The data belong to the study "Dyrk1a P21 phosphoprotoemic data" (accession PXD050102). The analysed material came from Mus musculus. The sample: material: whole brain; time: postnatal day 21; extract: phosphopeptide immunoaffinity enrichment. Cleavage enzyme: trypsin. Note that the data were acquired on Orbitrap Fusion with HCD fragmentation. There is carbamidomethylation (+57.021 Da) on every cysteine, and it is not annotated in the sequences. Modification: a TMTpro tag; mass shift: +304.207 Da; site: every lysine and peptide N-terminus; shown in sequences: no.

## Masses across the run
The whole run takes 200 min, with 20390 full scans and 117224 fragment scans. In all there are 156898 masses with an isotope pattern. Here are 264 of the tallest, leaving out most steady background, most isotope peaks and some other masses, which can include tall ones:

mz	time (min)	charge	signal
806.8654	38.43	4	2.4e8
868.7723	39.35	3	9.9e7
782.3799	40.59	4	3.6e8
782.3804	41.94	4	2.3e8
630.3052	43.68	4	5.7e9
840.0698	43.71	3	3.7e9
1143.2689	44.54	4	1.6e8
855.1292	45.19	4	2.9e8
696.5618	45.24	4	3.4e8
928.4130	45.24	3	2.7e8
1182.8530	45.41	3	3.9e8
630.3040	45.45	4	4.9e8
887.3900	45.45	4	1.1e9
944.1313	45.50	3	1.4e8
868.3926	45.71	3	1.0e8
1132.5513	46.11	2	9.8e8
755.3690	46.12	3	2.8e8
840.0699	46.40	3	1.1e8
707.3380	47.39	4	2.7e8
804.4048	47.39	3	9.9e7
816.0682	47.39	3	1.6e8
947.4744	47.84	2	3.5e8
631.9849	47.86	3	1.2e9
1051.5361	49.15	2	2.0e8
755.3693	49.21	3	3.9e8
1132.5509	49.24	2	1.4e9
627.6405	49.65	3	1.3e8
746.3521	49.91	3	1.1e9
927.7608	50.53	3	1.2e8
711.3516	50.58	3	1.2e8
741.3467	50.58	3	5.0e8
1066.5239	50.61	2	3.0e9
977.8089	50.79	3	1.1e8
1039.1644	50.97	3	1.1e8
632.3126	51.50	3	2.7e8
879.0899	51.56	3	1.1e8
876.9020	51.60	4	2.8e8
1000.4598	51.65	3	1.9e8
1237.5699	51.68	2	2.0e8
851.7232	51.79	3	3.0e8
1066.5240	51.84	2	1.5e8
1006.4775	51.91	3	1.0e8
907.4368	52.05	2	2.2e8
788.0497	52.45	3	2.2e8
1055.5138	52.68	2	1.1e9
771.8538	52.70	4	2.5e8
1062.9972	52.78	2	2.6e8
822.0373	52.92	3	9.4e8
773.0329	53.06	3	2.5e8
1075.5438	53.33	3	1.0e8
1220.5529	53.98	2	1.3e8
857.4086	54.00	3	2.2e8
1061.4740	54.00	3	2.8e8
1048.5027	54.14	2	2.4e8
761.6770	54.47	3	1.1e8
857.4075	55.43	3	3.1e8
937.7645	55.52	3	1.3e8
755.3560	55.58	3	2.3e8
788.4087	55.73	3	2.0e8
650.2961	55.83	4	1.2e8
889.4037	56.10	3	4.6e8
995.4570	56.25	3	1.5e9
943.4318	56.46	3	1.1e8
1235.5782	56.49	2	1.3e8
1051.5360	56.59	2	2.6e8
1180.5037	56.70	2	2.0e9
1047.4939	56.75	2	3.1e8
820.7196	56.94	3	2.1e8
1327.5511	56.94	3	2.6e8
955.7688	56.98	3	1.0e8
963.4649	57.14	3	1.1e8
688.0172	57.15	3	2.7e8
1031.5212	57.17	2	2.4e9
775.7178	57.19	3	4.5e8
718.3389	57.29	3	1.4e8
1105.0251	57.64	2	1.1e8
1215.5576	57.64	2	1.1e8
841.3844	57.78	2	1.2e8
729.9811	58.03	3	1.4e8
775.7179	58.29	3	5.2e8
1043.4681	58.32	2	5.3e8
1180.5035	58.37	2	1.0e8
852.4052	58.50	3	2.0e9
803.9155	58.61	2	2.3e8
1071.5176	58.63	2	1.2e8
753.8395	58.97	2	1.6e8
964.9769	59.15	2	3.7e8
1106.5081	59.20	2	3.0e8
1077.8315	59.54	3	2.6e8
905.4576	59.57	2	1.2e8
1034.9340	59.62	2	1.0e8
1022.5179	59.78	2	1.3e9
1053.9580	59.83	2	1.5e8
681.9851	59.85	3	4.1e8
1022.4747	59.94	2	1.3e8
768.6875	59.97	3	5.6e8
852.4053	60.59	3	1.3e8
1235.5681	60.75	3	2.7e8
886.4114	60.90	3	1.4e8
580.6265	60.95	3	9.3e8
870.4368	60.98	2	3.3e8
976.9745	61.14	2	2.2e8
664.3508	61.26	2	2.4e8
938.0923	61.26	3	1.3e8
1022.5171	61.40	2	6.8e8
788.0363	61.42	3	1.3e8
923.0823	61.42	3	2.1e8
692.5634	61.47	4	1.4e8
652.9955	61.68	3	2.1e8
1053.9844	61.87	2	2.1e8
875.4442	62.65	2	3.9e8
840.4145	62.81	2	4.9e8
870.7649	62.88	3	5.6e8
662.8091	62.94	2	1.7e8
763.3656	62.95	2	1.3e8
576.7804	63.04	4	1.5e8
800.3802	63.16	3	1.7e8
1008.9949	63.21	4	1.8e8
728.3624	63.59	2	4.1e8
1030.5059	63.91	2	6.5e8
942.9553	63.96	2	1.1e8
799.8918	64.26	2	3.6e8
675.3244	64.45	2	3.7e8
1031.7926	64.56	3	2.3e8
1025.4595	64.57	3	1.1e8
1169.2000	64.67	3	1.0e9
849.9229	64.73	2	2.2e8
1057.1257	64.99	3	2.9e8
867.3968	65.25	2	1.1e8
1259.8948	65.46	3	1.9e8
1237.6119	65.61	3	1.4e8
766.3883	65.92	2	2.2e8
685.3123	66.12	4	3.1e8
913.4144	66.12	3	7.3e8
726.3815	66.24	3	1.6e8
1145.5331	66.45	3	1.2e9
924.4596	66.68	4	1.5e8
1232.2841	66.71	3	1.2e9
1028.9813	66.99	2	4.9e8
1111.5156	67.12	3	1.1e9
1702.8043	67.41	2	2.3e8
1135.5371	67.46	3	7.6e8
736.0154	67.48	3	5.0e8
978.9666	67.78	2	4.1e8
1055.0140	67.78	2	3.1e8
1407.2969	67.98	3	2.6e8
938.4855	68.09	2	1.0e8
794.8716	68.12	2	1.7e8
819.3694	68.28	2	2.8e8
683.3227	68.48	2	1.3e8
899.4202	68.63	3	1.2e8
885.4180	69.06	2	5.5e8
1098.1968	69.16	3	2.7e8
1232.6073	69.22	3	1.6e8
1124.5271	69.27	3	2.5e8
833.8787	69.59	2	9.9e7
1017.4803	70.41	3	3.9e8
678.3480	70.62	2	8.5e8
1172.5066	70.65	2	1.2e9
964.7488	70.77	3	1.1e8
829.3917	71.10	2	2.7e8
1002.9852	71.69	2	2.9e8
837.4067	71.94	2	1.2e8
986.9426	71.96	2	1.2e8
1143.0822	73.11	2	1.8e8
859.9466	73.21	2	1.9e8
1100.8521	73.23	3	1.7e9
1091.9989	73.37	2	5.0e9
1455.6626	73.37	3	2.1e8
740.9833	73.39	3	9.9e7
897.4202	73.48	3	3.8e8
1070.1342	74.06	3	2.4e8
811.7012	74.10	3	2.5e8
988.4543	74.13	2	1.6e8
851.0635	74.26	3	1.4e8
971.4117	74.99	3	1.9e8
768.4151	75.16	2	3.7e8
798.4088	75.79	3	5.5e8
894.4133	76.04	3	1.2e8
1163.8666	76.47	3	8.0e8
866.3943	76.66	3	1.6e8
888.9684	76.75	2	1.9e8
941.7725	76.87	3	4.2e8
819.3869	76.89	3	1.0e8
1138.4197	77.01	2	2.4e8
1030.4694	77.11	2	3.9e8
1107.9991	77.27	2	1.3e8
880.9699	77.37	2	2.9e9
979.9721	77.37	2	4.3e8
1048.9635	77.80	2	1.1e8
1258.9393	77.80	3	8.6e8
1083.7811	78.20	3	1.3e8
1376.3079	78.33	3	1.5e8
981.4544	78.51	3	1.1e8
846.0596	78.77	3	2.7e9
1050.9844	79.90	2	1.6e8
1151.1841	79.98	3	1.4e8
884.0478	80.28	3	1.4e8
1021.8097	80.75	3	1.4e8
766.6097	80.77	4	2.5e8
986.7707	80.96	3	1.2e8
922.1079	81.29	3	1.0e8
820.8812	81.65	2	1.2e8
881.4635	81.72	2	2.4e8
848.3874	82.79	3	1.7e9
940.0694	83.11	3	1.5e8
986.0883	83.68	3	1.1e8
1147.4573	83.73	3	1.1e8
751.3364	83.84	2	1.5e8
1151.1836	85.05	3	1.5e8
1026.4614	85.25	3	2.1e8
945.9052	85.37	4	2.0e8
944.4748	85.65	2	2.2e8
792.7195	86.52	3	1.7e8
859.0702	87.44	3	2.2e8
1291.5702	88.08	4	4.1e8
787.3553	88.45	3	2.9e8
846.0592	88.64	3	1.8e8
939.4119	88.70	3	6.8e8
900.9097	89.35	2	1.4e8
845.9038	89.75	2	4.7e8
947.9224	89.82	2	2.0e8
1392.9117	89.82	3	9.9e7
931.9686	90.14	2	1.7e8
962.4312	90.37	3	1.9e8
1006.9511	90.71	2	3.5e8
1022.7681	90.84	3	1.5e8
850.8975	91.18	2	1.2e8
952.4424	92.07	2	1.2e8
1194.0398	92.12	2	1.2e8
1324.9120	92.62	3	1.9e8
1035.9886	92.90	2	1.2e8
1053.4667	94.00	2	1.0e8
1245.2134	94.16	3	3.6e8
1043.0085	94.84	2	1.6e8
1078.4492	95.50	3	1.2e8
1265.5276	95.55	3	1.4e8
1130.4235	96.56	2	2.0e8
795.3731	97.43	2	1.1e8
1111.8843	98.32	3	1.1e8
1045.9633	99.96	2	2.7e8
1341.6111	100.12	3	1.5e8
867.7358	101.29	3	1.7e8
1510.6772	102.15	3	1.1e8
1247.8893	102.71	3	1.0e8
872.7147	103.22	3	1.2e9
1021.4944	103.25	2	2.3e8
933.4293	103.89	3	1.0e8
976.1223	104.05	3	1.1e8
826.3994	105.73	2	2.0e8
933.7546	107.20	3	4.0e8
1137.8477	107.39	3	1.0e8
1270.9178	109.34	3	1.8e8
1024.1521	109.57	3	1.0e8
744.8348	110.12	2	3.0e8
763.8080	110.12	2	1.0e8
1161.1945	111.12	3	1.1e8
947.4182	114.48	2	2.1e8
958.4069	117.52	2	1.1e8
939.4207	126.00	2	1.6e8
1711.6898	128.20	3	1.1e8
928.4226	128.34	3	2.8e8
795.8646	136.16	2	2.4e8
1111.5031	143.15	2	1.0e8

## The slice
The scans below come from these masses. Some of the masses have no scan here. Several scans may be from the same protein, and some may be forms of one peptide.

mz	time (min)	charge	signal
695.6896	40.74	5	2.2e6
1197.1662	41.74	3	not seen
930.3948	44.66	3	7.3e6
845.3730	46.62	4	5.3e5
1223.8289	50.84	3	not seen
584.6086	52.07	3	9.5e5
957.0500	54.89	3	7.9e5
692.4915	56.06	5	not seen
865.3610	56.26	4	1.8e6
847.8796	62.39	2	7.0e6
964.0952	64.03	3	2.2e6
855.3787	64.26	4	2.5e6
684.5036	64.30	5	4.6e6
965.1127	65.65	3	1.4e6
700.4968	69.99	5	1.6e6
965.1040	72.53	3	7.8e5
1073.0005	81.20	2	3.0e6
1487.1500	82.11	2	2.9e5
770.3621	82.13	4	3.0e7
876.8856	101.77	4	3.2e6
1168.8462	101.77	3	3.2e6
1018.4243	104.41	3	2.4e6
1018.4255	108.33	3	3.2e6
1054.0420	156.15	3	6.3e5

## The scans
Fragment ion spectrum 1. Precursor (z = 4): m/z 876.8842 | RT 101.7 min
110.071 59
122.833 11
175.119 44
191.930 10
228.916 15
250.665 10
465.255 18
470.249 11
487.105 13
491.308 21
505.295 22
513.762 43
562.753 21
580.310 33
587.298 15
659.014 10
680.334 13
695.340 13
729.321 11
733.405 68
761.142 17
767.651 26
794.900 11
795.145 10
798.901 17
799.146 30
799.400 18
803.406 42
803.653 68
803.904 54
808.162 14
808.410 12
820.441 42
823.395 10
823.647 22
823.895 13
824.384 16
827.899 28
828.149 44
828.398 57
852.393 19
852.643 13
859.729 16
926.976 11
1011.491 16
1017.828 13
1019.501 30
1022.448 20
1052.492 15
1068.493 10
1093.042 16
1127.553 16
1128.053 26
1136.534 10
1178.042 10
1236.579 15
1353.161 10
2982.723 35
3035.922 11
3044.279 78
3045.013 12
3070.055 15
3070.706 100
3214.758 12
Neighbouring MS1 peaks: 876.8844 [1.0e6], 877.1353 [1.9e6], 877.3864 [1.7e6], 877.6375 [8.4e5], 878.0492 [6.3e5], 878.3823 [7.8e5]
Fragment ions: 175.119 = y1 +R, 580.310 = y4 +YIE, 695.340 = y5 +D, 824.384 = y6 +E, 505.295 = b2 +AE, 733.405 = b4 +ID, 820.441 = b5 +S, 562.753 = b7++ +HS[Phospho], 729.321 = b10++ +FGE, 1022.448 = y8-H3PO4, 1236.579 = y10-H3PO4, 1068.493 = y15-H3PO4++, 470.249 = b6-H2O++, 513.762 = b7-H3PO4++, 587.298 = b8-H3PO4++, 680.334 = b10-H3PO4++, 852.393 = precursor-H3PO4++++, 110.071 = imm(H), 852.643 = precursor-H3PO4++++ isotope
Proposed sequence: AEIDSHS[Phospho]FGEKNS[Phospho]TLS[Phospho]EEDYIER
Posterior probability: 90%
Could also be: none close
From: BCL2/adenovirus E1B 19 kDa protein-interacting protein 3 (Bnip3, O55003)

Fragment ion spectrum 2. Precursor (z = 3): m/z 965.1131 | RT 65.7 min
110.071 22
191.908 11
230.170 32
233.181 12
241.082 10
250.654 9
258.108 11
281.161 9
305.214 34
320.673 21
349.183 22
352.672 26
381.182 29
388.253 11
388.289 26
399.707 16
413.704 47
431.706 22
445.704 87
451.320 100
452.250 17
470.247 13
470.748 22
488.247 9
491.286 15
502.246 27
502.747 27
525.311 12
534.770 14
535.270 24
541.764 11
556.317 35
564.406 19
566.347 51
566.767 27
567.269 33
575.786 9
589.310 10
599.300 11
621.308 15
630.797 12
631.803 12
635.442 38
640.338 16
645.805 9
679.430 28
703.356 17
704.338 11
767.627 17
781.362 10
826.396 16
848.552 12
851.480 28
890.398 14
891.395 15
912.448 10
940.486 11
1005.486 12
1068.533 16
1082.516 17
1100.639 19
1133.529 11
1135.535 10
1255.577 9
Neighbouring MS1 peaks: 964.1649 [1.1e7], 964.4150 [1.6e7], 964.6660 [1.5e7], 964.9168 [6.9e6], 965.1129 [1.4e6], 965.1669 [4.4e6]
Fragment ions: 451.320 = y1 +K, 564.406 = y2 +L, 635.442 = y3 +A, 848.552 = y6 +GGV, 525.311 = y9++ +SGG, 556.317 = b2 +NH, 912.448 = b6, 1082.516 = b8-H3PO4, 541.764 = b8-H3PO4++, 110.071 = imm(H), 305.214 = intact tag
Proposed sequence: NHPGSDTS[Phospho]PEAEAS[Phospho]SGGGGVALK
Posterior probability: 35%
Could also be: NHPGSDTS[Phospho]PEAEASS[Phospho]GGGGVALK [35%]; NHPGSDT[Phospho]SPEAEAS[Phospho]SGGGGVALK [10%]; NHPGSDT[Phospho]SPEAEASS[Phospho]GGGGVALK [5%]
These differ only in where the modification sits.
From: Large neutral amino acids transporter small subunit 2 (Slc7a8, Q9QXW9)

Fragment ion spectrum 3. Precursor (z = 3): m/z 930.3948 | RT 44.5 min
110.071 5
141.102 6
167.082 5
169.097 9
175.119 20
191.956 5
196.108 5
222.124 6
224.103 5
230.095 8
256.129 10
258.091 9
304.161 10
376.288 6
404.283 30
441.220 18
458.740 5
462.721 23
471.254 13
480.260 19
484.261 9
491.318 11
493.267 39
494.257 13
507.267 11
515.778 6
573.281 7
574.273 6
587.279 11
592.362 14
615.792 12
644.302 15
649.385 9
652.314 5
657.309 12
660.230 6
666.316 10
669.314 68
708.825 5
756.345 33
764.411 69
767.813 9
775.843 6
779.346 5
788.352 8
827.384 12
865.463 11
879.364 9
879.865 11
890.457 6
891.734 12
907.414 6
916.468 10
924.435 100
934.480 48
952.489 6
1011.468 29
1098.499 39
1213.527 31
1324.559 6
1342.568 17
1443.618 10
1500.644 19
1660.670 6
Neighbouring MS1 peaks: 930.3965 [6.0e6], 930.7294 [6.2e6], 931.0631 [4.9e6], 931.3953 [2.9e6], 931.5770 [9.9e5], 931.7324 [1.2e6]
Fragment ions: 175.119 = y1 +R, 304.161 = y2 +E, 441.220 = y3 +H, 669.314 = y5 +PM, 756.345 = y6 +S, 827.384 = y7 +A, 924.435 = y8 +P, 462.721 = y8++, 1011.468 = y9 +S, 1098.499 = y10 +S, 1213.527 = y11 +D, 1342.568 = y12 +E, 1443.618 = y13 +T, 1500.644 = y14 +G, 1660.670 = y15 +C, 879.364 = y16++ +P, 404.283 = b1 +V, 491.318 = b2 +S, 592.362 = b3 +T, 649.385 = b4 +G, 764.411 = b5 +D, 865.463 = b6 +T, 907.414 = y8-NH3, 1324.559 = y12-H2O, 934.480 = b7-H3PO4, 376.288 = a1, 141.102 = int PA-CO, 169.097 = int PA, 230.095 = int PC-CO, 256.129 = int SPA, 258.091 = int PC, 660.230 = int PCGTED, 110.071 = imm(H), 879.865 = y16++ isotope
Proposed sequence: VSTGDTS[Phospho]PCGTEDSSPASPMHER
Posterior probability: 98%
Could also be: none close
From: Uncharacterized protein KIAA0930 homolog (Q3UE31)

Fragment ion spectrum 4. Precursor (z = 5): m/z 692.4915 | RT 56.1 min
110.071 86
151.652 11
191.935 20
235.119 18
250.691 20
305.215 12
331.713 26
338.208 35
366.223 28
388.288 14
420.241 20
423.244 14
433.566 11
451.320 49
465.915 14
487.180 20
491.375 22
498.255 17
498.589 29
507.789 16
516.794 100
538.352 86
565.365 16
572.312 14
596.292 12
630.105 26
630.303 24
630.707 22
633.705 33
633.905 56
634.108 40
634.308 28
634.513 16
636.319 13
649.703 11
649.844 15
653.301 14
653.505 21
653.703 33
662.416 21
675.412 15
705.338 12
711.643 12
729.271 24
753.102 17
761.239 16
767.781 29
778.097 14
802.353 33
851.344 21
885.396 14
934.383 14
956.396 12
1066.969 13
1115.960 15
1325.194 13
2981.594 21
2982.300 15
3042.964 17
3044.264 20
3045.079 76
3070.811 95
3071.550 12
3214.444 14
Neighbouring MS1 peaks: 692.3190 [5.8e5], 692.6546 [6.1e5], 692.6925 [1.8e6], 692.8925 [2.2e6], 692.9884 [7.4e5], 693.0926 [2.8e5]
Fragment ions: 451.320 = y1 +K, 538.352 = y2 +S, 675.412 = y3 +H, 338.208 = y3++, 516.794 = y6++ +PPY, 649.844 = y8++ +HE, 433.566 = y8+++, 465.915 = y9+++ +P, 420.241 = b1 +D, 636.319 = b3 +TD, 507.789 = y6-H2O++, 572.312 = y7-H2O++, 705.338 = b4-H3PO4, 851.344 = b13-H3PO4++, 110.071 = imm(H), 305.215 = intact tag
Proposed sequence: DTDS[Phospho]TGS[Phospho]PDRDGMPS[Phospho]PHEPPYHSK
Posterior probability: 60%
Could also be: DTDST[Phospho]GS[Phospho]PDRDGMPS[Phospho]PHEPPYHSK [20%]; DTDS[Phospho]T[Phospho]GSPDRDGMPS[Phospho]PHEPPYHSK [10%]
These differ only in where the modification sits.
From: Isoform 3 of SH3-containing GRB2-like protein 3-interacting protein 1 (Sgip1, Q8VD37-3)

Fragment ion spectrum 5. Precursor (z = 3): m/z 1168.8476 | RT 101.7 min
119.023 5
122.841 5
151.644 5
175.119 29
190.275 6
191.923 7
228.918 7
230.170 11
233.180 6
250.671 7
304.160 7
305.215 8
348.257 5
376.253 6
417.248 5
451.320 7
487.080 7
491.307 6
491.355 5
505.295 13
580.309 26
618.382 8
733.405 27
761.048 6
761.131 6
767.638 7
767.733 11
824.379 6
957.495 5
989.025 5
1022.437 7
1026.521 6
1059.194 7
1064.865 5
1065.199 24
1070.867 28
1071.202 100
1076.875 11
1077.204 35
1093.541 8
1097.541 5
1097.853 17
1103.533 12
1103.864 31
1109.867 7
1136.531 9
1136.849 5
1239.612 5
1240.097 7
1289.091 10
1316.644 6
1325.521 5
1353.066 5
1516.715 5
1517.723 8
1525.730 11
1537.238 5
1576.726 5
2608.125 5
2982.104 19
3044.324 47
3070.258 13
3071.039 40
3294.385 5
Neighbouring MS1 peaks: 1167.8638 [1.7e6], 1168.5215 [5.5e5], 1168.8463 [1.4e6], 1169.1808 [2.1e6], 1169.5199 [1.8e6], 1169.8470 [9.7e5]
The same neutral mass as scan 1, in a different charge state and at about the same time. Recurring here: that scan's b2, b4, y1, y4 and y6.
Fragment ions: 175.119 = y1 +R, 304.160 = y2 +E, 417.248 = y3 +I, 580.309 = y4 +Y, 824.379 = y6 +ED, 376.253 = b1 +A, 505.295 = b2 +E, 618.382 = b3 +I, 733.405 = b4 +D, 957.495 = b6 +SH, 1022.437 = y8-H3PO4, 1026.521 = b7-H3PO4, 3070.258 = b20-H2O, 348.257 = a1, 305.215 = intact tag
Proposed sequence: AEIDSHS[Phospho]FGEKNS[Phospho]TLS[Phospho]EEDYIER
Posterior probability: 50%
Could also be: AEIDSHS[Phospho]FGEKNST[Phospho]LS[Phospho]EEDYIER [30%]; AEIDSHSFGEKNS[Phospho]T[Phospho]LS[Phospho]EEDYIER [5%]
These differ only in where the modification sits.
From: BCL2/adenovirus E1B 19 kDa protein-interacting protein 3 (Bnip3, O55003)

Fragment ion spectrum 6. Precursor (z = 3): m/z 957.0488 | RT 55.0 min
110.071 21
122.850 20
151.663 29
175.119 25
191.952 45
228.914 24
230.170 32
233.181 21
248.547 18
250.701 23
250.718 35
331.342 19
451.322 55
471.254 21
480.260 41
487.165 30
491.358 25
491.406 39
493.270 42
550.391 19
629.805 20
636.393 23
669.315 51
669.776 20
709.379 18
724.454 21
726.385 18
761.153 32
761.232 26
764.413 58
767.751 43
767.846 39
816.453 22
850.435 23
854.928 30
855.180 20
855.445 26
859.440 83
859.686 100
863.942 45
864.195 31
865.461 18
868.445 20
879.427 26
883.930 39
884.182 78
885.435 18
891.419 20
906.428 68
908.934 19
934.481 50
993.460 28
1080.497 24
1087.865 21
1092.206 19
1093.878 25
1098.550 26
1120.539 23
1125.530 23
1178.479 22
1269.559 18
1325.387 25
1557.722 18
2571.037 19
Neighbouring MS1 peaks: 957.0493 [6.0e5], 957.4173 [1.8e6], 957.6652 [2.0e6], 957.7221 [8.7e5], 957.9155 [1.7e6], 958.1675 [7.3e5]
Against scan 3, the neutral mass is about 79.96 Da heavier. Recurring here: scan 3's b5, b6, y1 and y5. Moved by the same mass: that scan's y10 to 1178.479.
Fragment ions: 175.119 = y1 +R, 669.315 = y5, 1178.479 = y10, 764.413 = b5, 865.461 = b6 +T, 906.428 = y8-H3PO4, 993.460 = y9-H3PO4, 1080.497 = y10-H3PO4, 934.481 = b7-H3PO4, 110.071 = imm(H)
Proposed sequence: VSTGDTS[Phospho]PCGTEDSSPAS[Phospho]PMHER
Posterior probability: 85%
Could also be: none close
From: Uncharacterized protein KIAA0930 homolog (Q3UE31)

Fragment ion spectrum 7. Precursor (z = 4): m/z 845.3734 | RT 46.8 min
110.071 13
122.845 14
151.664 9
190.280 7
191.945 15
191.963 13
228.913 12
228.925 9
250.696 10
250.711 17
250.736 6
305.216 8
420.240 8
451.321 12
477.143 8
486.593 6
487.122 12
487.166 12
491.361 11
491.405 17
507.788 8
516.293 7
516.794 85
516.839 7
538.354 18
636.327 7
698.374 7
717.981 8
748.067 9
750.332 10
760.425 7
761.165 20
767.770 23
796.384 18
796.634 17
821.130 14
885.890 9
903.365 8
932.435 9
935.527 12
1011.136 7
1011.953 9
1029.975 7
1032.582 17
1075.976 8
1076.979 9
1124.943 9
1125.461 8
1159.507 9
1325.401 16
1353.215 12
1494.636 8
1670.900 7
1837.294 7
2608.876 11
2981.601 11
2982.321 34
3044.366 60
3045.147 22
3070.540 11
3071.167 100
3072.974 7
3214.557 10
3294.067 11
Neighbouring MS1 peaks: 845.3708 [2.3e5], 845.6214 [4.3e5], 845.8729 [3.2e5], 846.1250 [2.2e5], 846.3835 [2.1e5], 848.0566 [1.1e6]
Fragment ions: 451.321 = y1 +K, 538.354 = y2 +S, 935.527 = y5 +PYH, 1032.582 = y6 +P, 516.794 = y6++, 698.374 = y9++ +PHE, 420.240 = b1 +D, 507.788 = y6-H2O++, 110.071 = imm(H), 305.216 = intact tag
Proposed sequence: DTDSTGS[Phospho]PDRDGMPS[Phospho]PHEPPYHSK
Posterior probability: 35%
Could also be: DTDS[Phospho]TGSPDRDGMPS[Phospho]PHEPPYHSK [20%]; DTDS[Phospho]TGS[Phospho]PDRDGMPSPHEPPYHSK [15%]; DTDST[Phospho]GSPDRDGMPS[Phospho]PHEPPYHSK [10%]
These differ only in where the modification sits.
From: Isoform 3 of SH3-containing GRB2-like protein 3-interacting protein 1 (Sgip1, Q8VD37-3), if the peptide is right

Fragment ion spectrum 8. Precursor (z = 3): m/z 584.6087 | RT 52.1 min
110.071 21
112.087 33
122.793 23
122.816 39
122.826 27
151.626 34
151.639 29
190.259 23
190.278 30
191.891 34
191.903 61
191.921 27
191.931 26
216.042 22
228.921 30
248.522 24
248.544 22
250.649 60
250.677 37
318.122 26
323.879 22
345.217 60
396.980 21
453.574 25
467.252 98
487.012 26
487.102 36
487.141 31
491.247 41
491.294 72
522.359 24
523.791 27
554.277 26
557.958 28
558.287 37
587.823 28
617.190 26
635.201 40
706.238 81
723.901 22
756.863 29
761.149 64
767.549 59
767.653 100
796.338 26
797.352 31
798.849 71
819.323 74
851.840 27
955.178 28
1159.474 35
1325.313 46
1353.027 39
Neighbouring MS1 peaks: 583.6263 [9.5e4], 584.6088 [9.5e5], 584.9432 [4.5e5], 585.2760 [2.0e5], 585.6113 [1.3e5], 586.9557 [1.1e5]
Fragment ions: 635.201 = y4, 706.238 = y5 +A, 819.323 = y6 +L, 345.217 = b3++ +RLD, 467.252 = b5++ +ED, 523.791 = b6++ +L, 587.823 = b8++ +AG, 318.122 = y2-NH3, 617.190 = y4-H2O, 112.087 = imm(R-NH3), 216.042 = imm(Y(ph))
Proposed sequence: RLDEDLAGY[Phospho]CR
Posterior probability: 99%
Could also be: none close
From: 2',3'-cyclic-nucleotide 3'-phosphodiesterase (Cnp, P16330)

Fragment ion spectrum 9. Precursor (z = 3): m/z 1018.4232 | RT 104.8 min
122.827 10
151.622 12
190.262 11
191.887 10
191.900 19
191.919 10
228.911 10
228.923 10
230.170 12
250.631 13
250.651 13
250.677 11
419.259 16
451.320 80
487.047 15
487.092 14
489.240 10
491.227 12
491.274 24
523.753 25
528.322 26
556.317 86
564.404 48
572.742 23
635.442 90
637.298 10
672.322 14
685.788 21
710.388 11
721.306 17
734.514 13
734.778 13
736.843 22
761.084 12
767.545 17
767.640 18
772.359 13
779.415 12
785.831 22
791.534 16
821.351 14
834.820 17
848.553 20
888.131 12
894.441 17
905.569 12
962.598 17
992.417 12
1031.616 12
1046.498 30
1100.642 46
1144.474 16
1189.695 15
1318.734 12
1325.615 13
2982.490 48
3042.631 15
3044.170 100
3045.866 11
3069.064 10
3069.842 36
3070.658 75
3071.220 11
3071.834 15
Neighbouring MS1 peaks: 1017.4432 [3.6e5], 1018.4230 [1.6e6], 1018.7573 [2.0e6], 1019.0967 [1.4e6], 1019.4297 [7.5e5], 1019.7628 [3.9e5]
Fragment ions: 451.320 = y1 +K, 564.404 = y2 +L, 635.442 = y3 +A, 734.514 = y4 +V, 791.534 = y5 +G, 848.553 = y6 +G, 905.569 = y7 +G, 962.598 = y8 +G, 419.259 = b1 +N, 556.317 = b2 +H, 710.388 = b4 +PG, 992.417 = b6 +S[Phospho]D, 1031.616 = y9-H3PO4, 1189.695 = y11-H3PO4, 1318.734 = y12-H3PO4, 779.415 = b5-H3PO4, 894.441 = b6-H3PO4, 734.778 = b10-H3PO4++, 834.820 = b12-H3PO4++, 528.322 = a2
Proposed sequence: NHPGS[Phospho]DT[Phospho]S[Phospho]PEAEASS[Phospho]GGGGVALK
Posterior probability: 85%
Could also be: NHPGS[Phospho]DT[Phospho]S[Phospho]PEAEAS[Phospho]SGGGGVALK [15%]
These differ only in where the modification sits.
From: Large neutral amino acids transporter small subunit 2 (Slc7a8, Q9QXW9)

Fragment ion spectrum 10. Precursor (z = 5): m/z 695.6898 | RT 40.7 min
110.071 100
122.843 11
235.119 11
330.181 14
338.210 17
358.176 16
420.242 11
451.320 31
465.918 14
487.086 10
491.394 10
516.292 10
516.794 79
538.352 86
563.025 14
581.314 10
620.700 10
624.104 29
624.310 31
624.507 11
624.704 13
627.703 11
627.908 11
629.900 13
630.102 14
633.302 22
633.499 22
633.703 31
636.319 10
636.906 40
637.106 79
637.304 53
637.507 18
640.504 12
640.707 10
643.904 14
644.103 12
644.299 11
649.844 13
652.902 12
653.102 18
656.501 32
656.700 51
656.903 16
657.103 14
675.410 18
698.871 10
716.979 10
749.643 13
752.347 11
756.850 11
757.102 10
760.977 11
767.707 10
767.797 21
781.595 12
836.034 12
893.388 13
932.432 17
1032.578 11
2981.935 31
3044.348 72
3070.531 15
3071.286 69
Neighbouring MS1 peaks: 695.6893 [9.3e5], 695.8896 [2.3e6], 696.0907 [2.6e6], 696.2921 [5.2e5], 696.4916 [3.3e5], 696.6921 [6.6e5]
Fragment ions: 451.320 = y1 +K, 538.352 = y2 +S, 675.410 = y3 +H, 338.210 = y3++, 1032.578 = y6 +PPY, 516.794 = y6++, 581.314 = y7++ +E, 649.844 = y8++ +H, 465.918 = y9+++ +P, 932.432 = y13++, 420.242 = b1 +D, 636.319 = b3 +TD, 358.176 = int PPY, 110.071 = imm(H)
Proposed sequence: DTDS[Phospho]TGS[Phospho]PDRDGM[Oxidation]PS[Phospho]PHEPPYHSK
Posterior probability: 50%
Could also be: DTDST[Phospho]GS[Phospho]PDRDGM[Oxidation]PS[Phospho]PHEPPYHSK [20%]; DTDS[Phospho]T[Phospho]GSPDRDGM[Oxidation]PS[Phospho]PHEPPYHSK [5%]
These differ only in where the modification sits.
From: Isoform 3 of SH3-containing GRB2-like protein 3-interacting protein 1 (Sgip1, Q8VD37-3), if the peptide is right

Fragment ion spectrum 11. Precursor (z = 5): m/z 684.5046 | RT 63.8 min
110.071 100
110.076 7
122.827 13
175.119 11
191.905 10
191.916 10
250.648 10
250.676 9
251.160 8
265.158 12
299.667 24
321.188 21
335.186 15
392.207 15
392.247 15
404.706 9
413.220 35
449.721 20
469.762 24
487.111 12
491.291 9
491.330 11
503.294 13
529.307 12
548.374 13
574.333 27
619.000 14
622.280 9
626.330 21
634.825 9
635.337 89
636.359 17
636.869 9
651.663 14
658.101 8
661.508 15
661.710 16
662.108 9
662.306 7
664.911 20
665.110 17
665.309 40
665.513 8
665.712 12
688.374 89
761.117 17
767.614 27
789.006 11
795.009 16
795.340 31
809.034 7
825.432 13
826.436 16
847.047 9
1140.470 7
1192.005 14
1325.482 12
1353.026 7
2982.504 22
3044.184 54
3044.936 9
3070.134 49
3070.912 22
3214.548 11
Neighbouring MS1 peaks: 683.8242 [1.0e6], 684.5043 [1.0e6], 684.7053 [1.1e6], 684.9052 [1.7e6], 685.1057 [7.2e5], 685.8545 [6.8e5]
Fragment ions: 175.119 = y1 +R, 503.294 = y4 +TNL, 574.333 = y5 +A, 688.374 = y6 +N, 825.432 = y7 +H, 413.220 = y7++, 469.762 = y8++ +L, 634.825 = y12++, 392.247 = b1 +S, 529.307 = b2 +H, 265.158 = b2++, 404.706 = y7-NH3++, 299.667 = b3-H3PO4++, 335.186 = b4-H3PO4++, 392.207 = b5-H3PO4++, 449.721 = b6-H3PO4++, 622.280 = b9-H3PO4++, 1192.005 = b19-H3PO4++, 664.911 = precursor-H3PO4^5, 110.071 = imm(H), 665.110 = precursor-H3PO4^5 isotope, 665.309 = precursor-H3PO4^5 2nd isotope, 665.513 = precursor-H3PO4^5 3rd isotope
Proposed sequence: SHS[Phospho]ANDSEEFFREDDSGADLHNATNLR
Posterior probability: 99%
Could also be: none close
From: Uncharacterized protein KIAA0930 homolog (Q3UE31)

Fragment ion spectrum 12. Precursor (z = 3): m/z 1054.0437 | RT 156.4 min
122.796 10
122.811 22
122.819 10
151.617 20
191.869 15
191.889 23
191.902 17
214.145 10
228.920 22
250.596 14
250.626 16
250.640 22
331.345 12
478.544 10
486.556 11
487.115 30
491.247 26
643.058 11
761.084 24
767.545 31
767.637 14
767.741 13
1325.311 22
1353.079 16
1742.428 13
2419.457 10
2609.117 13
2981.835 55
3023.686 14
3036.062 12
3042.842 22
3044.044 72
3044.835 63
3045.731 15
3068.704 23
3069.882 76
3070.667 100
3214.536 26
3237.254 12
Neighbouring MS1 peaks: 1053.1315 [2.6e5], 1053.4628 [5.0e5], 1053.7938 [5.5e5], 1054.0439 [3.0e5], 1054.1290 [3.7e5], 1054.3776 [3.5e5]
Fragment ions: nothing assigned
Proposed sequence: unknown

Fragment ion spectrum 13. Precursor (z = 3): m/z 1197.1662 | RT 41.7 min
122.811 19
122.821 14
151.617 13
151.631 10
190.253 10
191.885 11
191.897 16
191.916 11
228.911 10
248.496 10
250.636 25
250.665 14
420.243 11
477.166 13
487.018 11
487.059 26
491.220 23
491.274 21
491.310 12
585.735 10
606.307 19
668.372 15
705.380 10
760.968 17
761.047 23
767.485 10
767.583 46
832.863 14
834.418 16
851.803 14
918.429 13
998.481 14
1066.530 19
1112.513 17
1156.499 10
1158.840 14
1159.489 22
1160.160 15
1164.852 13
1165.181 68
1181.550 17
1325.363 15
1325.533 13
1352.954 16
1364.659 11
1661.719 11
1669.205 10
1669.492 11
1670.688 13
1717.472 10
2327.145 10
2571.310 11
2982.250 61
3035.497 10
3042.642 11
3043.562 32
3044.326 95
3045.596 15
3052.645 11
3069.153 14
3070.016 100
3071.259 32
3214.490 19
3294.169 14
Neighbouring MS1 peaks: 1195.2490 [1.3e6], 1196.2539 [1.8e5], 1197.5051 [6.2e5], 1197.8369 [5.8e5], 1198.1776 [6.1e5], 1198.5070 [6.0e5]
Fragment ions: 668.372 = y3 +GCK, 1066.530 = y7, 1181.550 = y8 +D, 832.863 = y13++, 1156.499 = y20++, 420.243 = b1 +D, 491.274 = b2 +A, 606.307 = b3 +D, 705.380 = b4 +V, 834.418 = b5 +E
Proposed sequence: DADVEY[Phospho]NSESSSSGLGHSSDDSSSHGCK
Posterior probability: 50%
Could also be: DADVEYNS[Phospho]ESSSSGLGHSSDDSSSHGCK [30%]
These differ only in where the modification sits.
From: PX domain-containing protein (Snx10, Q3UBN7), if the peptide is right

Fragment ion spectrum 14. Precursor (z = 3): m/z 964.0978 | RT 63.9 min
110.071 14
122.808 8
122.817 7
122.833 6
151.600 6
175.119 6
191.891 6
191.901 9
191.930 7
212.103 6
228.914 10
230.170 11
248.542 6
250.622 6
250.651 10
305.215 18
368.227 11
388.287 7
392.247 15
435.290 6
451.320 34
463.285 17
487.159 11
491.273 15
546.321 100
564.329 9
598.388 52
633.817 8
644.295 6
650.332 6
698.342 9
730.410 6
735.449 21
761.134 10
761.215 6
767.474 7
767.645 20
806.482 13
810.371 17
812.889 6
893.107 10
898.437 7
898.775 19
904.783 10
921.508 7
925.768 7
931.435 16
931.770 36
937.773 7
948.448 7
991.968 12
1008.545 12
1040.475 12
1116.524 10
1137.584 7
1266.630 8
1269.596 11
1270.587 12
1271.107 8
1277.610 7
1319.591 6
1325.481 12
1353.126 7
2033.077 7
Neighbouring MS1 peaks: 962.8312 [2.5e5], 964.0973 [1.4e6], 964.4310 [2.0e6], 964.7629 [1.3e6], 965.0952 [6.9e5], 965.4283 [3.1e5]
Fragment ions: 451.320 = y1 +K, 598.388 = y2 +F, 735.449 = y3 +H, 368.227 = y3++, 806.482 = y4 +A, 921.508 = y5 +D, 1008.545 = y6 +S, 1137.584 = y7 +E, 1266.630 = y8 +E, 633.817 = y8++, 698.342 = y9++ +E, 812.889 = y11++ +TQ, 991.968 = y15++, 392.247 = b1 +S, 463.285 = b2 +A, 644.295 = b3 +T[Phospho], 546.321 = b3-H3PO4, 810.371 = b5-H3PO4, 435.290 = a2, 931.435 = precursor-H3PO4+++, 110.071 = imm(H), 305.215 = intact tag, 931.770 = precursor-H3PO4+++ isotope
Proposed sequence: SAT[Phospho]PS[Phospho]PSSSTQEEESDAHFK
Posterior probability: 75%
Could also be: SAT[Phospho]PSPSSS[Phospho]TQEEESDAHFK [5%]; SAT[Phospho]PSPS[Phospho]SSTQEEESDAHFK [5%]; SAT[Phospho]PSPSS[Phospho]STQEEESDAHFK [5%]
These differ only in where the modification sits.
From: TOX high mobility group box family member 2 (Tox2, A2A472)

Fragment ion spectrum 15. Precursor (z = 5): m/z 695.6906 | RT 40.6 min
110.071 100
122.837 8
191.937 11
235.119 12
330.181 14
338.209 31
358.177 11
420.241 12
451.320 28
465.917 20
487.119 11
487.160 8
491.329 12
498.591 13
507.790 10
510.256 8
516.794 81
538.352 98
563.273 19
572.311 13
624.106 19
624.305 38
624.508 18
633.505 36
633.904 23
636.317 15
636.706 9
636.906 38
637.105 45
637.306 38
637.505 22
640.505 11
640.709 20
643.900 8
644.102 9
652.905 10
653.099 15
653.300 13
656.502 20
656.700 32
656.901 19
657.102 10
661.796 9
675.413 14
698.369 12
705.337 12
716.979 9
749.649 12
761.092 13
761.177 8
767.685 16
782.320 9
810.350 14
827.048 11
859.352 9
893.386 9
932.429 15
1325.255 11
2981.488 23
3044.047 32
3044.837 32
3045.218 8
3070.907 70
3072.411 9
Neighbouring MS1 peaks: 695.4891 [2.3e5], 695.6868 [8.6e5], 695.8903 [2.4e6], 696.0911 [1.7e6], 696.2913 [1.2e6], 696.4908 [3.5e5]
Fragment ions: 451.320 = y1 +K, 538.352 = y2 +S, 675.413 = y3 +H, 338.209 = y3++, 516.794 = y6++ +PPY, 698.369 = y9++ +PHE, 465.917 = y9+++, 932.429 = y13++, 420.241 = b1 +D, 636.317 = b3 +TD, 507.790 = y6-H2O++, 572.311 = y7-H2O++, 705.337 = b4-H3PO4, 358.177 = int PPY, 110.071 = imm(H)
Proposed sequence: DTDS[Phospho]TGS[Phospho]PDRDGM[Oxidation]PS[Phospho]PHEPPYHSK
Posterior probability: 60%
Could also be: DTDST[Phospho]GS[Phospho]PDRDGM[Oxidation]PS[Phospho]PHEPPYHSK [20%]; DTDS[Phospho]T[Phospho]GSPDRDGM[Oxidation]PS[Phospho]PHEPPYHSK [10%]
These differ only in where the modification sits.
From: Isoform 3 of SH3-containing GRB2-like protein 3-interacting protein 1 (Sgip1, Q8VD37-3)

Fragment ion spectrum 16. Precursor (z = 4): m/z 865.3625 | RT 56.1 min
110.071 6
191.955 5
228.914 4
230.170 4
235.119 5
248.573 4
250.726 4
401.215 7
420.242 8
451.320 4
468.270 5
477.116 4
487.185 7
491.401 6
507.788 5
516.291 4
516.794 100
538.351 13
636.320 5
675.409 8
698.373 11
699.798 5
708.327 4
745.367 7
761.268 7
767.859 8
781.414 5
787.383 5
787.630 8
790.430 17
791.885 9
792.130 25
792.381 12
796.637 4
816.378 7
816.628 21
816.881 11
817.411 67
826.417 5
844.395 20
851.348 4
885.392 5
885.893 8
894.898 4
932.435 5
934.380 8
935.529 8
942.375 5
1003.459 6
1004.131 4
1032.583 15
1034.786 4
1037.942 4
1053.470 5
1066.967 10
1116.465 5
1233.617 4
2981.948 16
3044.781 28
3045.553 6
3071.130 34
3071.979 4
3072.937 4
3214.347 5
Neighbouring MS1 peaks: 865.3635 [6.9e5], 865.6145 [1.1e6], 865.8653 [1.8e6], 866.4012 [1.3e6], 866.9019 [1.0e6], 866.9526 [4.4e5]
Fragment ions: 451.320 = y1 +K, 538.351 = y2 +S, 675.409 = y3 +H, 935.529 = y5 +PY, 468.270 = y5++, 1032.583 = y6 +P, 516.794 = y6++, 698.373 = y9++ +PHE, 420.242 = b1 +D, 636.320 = b3 +TD, 507.788 = y6-H2O++, 781.414 = y11-H3PO4++, 699.798 = b10-H3PO4++, 851.348 = b13-H3PO4++, 110.071 = imm(H)
Proposed sequence: DTDS[Phospho]TGS[Phospho]PDRDGMPS[Phospho]PHEPPYHSK
Posterior probability: 50%
Could also be: DTDST[Phospho]GS[Phospho]PDRDGMPS[Phospho]PHEPPYHSK [25%]; DTDS[Phospho]T[Phospho]GSPDRDGMPS[Phospho]PHEPPYHSK [10%]
These differ only in where the modification sits.
From: Isoform 3 of SH3-containing GRB2-like protein 3-interacting protein 1 (Sgip1, Q8VD37-3)

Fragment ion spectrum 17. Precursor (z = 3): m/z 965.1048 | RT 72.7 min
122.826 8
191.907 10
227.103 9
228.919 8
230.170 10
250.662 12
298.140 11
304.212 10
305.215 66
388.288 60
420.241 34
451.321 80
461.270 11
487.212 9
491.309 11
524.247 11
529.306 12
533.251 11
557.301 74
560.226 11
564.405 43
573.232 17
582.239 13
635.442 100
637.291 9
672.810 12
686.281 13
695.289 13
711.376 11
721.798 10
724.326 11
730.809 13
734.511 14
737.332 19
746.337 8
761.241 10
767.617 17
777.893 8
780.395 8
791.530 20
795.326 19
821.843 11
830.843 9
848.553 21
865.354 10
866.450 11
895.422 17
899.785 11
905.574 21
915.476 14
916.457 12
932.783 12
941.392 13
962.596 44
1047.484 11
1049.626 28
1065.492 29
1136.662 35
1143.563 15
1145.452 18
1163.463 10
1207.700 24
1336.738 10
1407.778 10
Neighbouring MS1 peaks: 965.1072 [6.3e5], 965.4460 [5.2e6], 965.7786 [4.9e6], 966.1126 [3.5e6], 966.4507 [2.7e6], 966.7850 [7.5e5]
Against scan 9, the neutral mass is about 159.96 Da lighter. Recurring here: that scan's y1, y2, y3, y4, y5, y6, y7 and y8.
Fragment ions: 451.321 = y1 +K, 564.405 = y2 +L, 635.442 = y3 +A, 734.511 = y4 +V, 791.530 = y5 +G, 848.553 = y6 +G, 905.574 = y7 +G, 962.596 = y8 +G, 1049.626 = y9 +S, 1136.662 = y10 +S, 1207.700 = y11 +A, 1336.738 = y12 +E, 1407.778 = y13 +A, 780.395 = b5-NH3, 895.422 = b6-NH3, 298.140 = int PEA, 305.215 = intact tag
Proposed sequence: NHPGSDT[Phospho]S[Phospho]PEAEASSGGGGVALK
Posterior probability: 85%
Could also be: none close
From: Large neutral amino acids transporter small subunit 2 (Slc7a8, Q9QXW9)

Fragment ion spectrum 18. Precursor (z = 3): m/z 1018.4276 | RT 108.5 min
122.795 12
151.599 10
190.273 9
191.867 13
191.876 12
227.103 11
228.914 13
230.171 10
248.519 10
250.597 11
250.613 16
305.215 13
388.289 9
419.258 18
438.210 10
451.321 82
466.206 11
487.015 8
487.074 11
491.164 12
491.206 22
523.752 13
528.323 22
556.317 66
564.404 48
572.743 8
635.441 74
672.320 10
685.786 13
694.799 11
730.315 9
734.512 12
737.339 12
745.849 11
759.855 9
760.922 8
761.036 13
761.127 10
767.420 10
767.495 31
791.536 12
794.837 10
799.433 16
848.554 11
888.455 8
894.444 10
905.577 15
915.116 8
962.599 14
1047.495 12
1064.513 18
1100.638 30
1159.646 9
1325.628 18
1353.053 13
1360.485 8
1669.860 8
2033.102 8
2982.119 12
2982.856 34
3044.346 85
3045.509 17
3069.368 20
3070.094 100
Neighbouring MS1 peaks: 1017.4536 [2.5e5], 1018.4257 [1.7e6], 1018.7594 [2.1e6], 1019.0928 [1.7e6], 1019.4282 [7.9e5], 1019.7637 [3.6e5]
Same precursor as scan 9, but 4 min later. A modification may sit on another residue here, which would move the fragments between the two sites. Shared peaks include scan 9's y1, y2, y3, y4, y5, y6, y7 and y8.
Fragment ions: 451.321 = y1 +K, 564.404 = y2 +L, 635.441 = y3 +A, 734.512 = y4 +V, 791.536 = y5 +G, 848.554 = y6 +G, 905.577 = y7 +G, 962.599 = y8 +G, 419.258 = b1 +N, 556.317 = b2 +H, 894.444 = b6-H3PO4, 694.799 = b10-H3PO4++, 730.315 = b11-H3PO4++, 794.837 = b12-H3PO4++, 528.323 = a2, 305.215 = intact tag
Proposed sequence: NHPGS[Phospho]DTS[Phospho]PEAEAS[Phospho]S[Phospho]GGGGVALK
Posterior probability: 65%
Could also be: NHPGSDT[Phospho]S[Phospho]PEAEAS[Phospho]S[Phospho]GGGGVALK [20%]; NHPGS[Phospho]DT[Phospho]SPEAEAS[Phospho]S[Phospho]GGGGVALK [10%]
These differ only in where the modification sits.
From: Large neutral amino acids transporter small subunit 2 (Slc7a8, Q9QXW9)

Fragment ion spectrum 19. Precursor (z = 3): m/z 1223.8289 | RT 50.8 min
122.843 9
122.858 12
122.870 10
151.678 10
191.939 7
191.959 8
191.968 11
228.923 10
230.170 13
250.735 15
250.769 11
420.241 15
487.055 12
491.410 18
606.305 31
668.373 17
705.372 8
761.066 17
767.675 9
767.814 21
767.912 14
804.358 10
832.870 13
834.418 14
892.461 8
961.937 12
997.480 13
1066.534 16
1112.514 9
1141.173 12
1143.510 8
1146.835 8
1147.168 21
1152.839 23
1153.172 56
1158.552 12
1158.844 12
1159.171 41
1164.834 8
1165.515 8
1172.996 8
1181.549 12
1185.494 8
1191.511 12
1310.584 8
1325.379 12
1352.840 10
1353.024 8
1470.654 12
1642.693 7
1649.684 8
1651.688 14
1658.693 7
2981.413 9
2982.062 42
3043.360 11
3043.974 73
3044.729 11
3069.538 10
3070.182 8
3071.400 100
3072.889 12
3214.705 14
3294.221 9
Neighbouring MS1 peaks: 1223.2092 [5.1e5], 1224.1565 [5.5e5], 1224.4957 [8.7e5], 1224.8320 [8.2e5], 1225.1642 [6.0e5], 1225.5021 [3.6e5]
Fragment ions: 668.373 = y3 +GCK, 892.461 = y5 +SH, 1066.534 = y7 +SS, 1181.549 = y8 +D, 1470.654 = y11 +SSD, 804.358 = y12++ +H, 832.870 = y13++ +G, 420.241 = b1 +D, 606.305 = b3 +AD, 705.372 = b4 +V, 834.418 = b5 +E, 997.480 = b6 +Y
Proposed sequence: DADVEYNS[Phospho]ESS[Phospho]SSGLGHSSDDSSSHGCK
Posterior probability: 15%
Could also be: DADVEYNS[Phospho]ES[Phospho]SSSGLGHSSDDSSSHGCK [15%]; DADVEYNS[Phospho]ESSS[Phospho]SGLGHSSDDSSSHGCK [10%]; DADVEYNS[Phospho]ESSSS[Phospho]GLGHSSDDSSSHGCK [10%]
These differ only in where the modification sits.
From: PX domain-containing protein (Snx10, Q3UBN7), if the peptide is right

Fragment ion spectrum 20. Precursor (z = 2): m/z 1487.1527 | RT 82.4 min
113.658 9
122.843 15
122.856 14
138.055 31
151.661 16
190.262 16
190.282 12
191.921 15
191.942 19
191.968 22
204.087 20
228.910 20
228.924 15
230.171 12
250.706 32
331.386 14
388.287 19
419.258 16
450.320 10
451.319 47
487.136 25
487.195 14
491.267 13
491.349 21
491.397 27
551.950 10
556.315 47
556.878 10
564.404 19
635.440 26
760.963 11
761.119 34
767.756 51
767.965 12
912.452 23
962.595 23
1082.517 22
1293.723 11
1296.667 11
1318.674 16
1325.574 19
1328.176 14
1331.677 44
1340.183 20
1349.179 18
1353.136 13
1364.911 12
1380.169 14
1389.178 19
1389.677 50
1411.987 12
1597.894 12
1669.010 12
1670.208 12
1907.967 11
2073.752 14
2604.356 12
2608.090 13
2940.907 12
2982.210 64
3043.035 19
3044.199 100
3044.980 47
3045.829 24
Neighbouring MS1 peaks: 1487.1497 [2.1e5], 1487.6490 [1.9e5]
Against scan 9, this peptide measures about 79.96 Da lighter. Recurring here: that scan's b1, b2, y1, y2, y3 and y8. Shifted by that mass: scan 9's b6 to 912.452.
Fragment ions: 451.319 = y1 +K, 564.404 = y2 +L, 635.440 = y3 +A, 962.595 = y8, 419.258 = b1 +N, 556.315 = b2 +H, 912.452 = b6, 1082.517 = b8-H3PO4
Proposed sequence: NHPGSDTS[Phospho]PEAEAS[Phospho]S[Phospho]GGGGVALK
Posterior probability: 60%
Could also be: NHPGSDT[Phospho]SPEAEAS[Phospho]S[Phospho]GGGGVALK [25%]
These differ only in where the modification sits.
From: Large neutral amino acids transporter small subunit 2 (Slc7a8, Q9QXW9), if the peptide is right

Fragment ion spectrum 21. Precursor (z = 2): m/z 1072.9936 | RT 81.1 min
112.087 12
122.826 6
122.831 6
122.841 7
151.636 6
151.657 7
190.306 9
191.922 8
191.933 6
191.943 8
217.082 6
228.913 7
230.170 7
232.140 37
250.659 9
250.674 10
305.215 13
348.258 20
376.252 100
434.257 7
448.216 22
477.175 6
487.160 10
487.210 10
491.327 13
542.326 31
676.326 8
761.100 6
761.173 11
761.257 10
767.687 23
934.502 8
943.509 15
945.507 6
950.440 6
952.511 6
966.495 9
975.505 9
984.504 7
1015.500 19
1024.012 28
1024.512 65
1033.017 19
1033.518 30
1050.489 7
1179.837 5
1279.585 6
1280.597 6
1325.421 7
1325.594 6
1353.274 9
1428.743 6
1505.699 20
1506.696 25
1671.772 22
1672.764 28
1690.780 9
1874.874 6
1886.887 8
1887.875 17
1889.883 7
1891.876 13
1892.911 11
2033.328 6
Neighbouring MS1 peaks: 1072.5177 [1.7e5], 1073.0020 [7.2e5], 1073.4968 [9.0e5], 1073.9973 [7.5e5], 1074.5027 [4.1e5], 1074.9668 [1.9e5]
Fragment ions: 232.140 = y2 +GR, 448.216 = y4 +TD, 676.326 = y6 +LD, 1050.489 = y9 +TCI, 1279.585 = y11 +TQ, 1505.699 = y13 +PE, 376.252 = b1 +A, 1671.772 = y15-H3PO4, 542.326 = b3-H3PO4, 348.258 = a1, 1024.012 = precursor-H3PO4++, 112.087 = imm(R-NH3), 305.215 = intact tag, 1024.512 = precursor-H3PO4++ isotope, 1280.597 = y11 isotope, 1506.696 = y13 isotope, 1672.764 = y15-H3PO4 isotope
Proposed sequence: APS[Phospho]PETQTCILDTDGR
Posterior probability: 90%
Could also be: none close
From: G-protein coupled receptor 151 protein (Gpr151, Q7TSN6)

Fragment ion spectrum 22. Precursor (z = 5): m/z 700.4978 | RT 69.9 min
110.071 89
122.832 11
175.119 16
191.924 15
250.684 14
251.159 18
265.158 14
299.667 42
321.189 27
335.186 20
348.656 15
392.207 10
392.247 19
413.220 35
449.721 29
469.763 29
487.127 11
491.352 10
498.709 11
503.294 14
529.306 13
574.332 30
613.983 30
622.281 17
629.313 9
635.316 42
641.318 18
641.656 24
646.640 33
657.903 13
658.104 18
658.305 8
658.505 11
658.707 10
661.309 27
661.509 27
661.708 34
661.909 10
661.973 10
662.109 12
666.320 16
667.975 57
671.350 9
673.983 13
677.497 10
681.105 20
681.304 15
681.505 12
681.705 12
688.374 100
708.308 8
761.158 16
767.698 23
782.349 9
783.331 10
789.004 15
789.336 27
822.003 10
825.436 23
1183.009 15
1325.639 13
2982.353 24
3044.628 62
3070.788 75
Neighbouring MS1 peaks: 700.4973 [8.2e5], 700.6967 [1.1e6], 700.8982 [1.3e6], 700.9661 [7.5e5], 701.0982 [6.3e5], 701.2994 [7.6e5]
Against scan 11, the neutral mass is about 79.97 Da heavier. The peaks in common include scan 11's b2++, y1, y4, y5, y6, y7, y7++ and y8++.
Fragment ions: 175.119 = y1 +R, 503.294 = y4 +TNL, 574.332 = y5 +A, 688.374 = y6 +N, 825.436 = y7 +H, 413.220 = y7++, 469.763 = y8++ +L, 392.247 = b1 +S, 529.306 = b2 +H, 265.158 = b2++, 348.656 = b3++ +S[Phospho], 498.709 = b6++ +AND, 671.350 = y6-NH3, 299.667 = b3-H3PO4++, 335.186 = b4-H3PO4++, 392.207 = b5-H3PO4++, 449.721 = b6-H3PO4++, 622.281 = b9-H3PO4++, 110.071 = imm(H)
Proposed sequence: SHS[Phospho]ANDSEEFFREDDS[Phospho]GADLHNATNLR
Posterior probability: 55%
Could also be: SHS[Phospho]ANDS[Phospho]EEFFREDDSGADLHNATNLR [40%]
These differ only in where the modification sits.
From: Uncharacterized protein KIAA0930 homolog (Q3UE31)

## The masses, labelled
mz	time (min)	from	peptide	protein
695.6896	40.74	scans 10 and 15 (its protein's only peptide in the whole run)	DTDS[Phospho]TGS[Phospho]PDRDGM[Oxidation]PS[Phospho]PHEPPYHSK (site uncertain)	Sgip1 (rests on one peptide)
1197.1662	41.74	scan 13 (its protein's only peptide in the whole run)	DADVEY[Phospho]NSESSSSGLGHSSDDSSSHGCK (only a guess)	Snx10, if the peptide is right (rests on one peptide)
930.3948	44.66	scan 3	VSTGDTS[Phospho]PCGTEDSSPASPMHER	Uncharacterized protein KIAA0930 homolog (Q3UE31)
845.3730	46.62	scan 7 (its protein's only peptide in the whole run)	DTDSTGS[Phospho]PDRDGMPS[Phospho]PHEPPYHSK (only a guess)	Sgip1, if the peptide is right (rests on one peptide)
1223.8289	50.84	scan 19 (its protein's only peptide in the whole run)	DADVEYNS[Phospho]ESS[Phospho]SSGLGHSSDDSSSHGCK (only a guess)	Snx10, if the peptide is right (rests on one peptide)
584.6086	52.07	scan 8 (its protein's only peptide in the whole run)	RLDEDLAGY[Phospho]CR	Cnp (rests on one peptide)
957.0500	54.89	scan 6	VSTGDTS[Phospho]PCGTEDSSPAS[Phospho]PMHER	Uncharacterized protein KIAA0930 homolog (Q3UE31)
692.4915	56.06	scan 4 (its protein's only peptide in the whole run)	DTDS[Phospho]TGS[Phospho]PDRDGMPS[Phospho]PHEPPYHSK (site uncertain)	Sgip1 (rests on one peptide)
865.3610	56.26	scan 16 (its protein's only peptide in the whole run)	DTDS[Phospho]TGS[Phospho]PDRDGMPS[Phospho]PHEPPYHSK (site uncertain)	Sgip1 (rests on one peptide)
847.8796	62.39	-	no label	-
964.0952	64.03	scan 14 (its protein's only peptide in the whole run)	SAT[Phospho]PS[Phospho]PSSSTQEEESDAHFK (site uncertain)	Tox2 (rests on one peptide)
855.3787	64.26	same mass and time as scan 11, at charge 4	SHS[Phospho]ANDSEEFFREDDSGADLHNATNLR	Uncharacterized protein KIAA0930 homolog (Q3UE31)
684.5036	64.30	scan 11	SHS[Phospho]ANDSEEFFREDDSGADLHNATNLR	Uncharacterized protein KIAA0930 homolog (Q3UE31)
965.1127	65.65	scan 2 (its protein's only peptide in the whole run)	NHPGSDTS[Phospho]PEAEAS[Phospho]SGGGGVALK (site uncertain)	Slc7a8 (rests on one peptide)
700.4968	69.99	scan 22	SHS[Phospho]ANDSEEFFREDDS[Phospho]GADLHNATNLR (site uncertain)	Uncharacterized protein KIAA0930 homolog (Q3UE31)
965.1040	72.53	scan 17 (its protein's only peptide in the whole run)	NHPGSDT[Phospho]S[Phospho]PEAEASSGGGGVALK	Slc7a8 (rests on one peptide)
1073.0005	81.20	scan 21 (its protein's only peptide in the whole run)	APS[Phospho]PETQTCILDTDGR	Gpr151 (rests on one peptide)
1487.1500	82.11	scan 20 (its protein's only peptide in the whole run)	NHPGSDTS[Phospho]PEAEAS[Phospho]S[Phospho]GGGGVALK (uncertain)	Slc7a8, if the peptide is right (rests on one peptide)
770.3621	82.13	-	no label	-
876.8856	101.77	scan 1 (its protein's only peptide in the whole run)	AEIDSHS[Phospho]FGEKNS[Phospho]TLS[Phospho]EEDYIER	Bnip3 (rests on one peptide)
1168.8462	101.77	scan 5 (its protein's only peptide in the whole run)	AEIDSHS[Phospho]FGEKNS[Phospho]TLS[Phospho]EEDYIER (site uncertain)	Bnip3 (rests on one peptide)
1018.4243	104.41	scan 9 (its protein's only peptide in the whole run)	NHPGS[Phospho]DT[Phospho]S[Phospho]PEAEASS[Phospho]GGGGVALK (site uncertain)	Slc7a8 (rests on one peptide)
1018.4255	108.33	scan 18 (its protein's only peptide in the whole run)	NHPGS[Phospho]DTS[Phospho]PEAEAS[Phospho]S[Phospho]GGGGVALK (site uncertain)	Slc7a8 (rests on one peptide)
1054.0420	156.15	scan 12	no label	-

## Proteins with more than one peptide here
- Scans 3, 6, 11 and 22: 2 peptides of Uncharacterized protein KIAA0930 homolog (Q3UE31). These scans cover residues 262-284 and 322-348 of its 404 residues.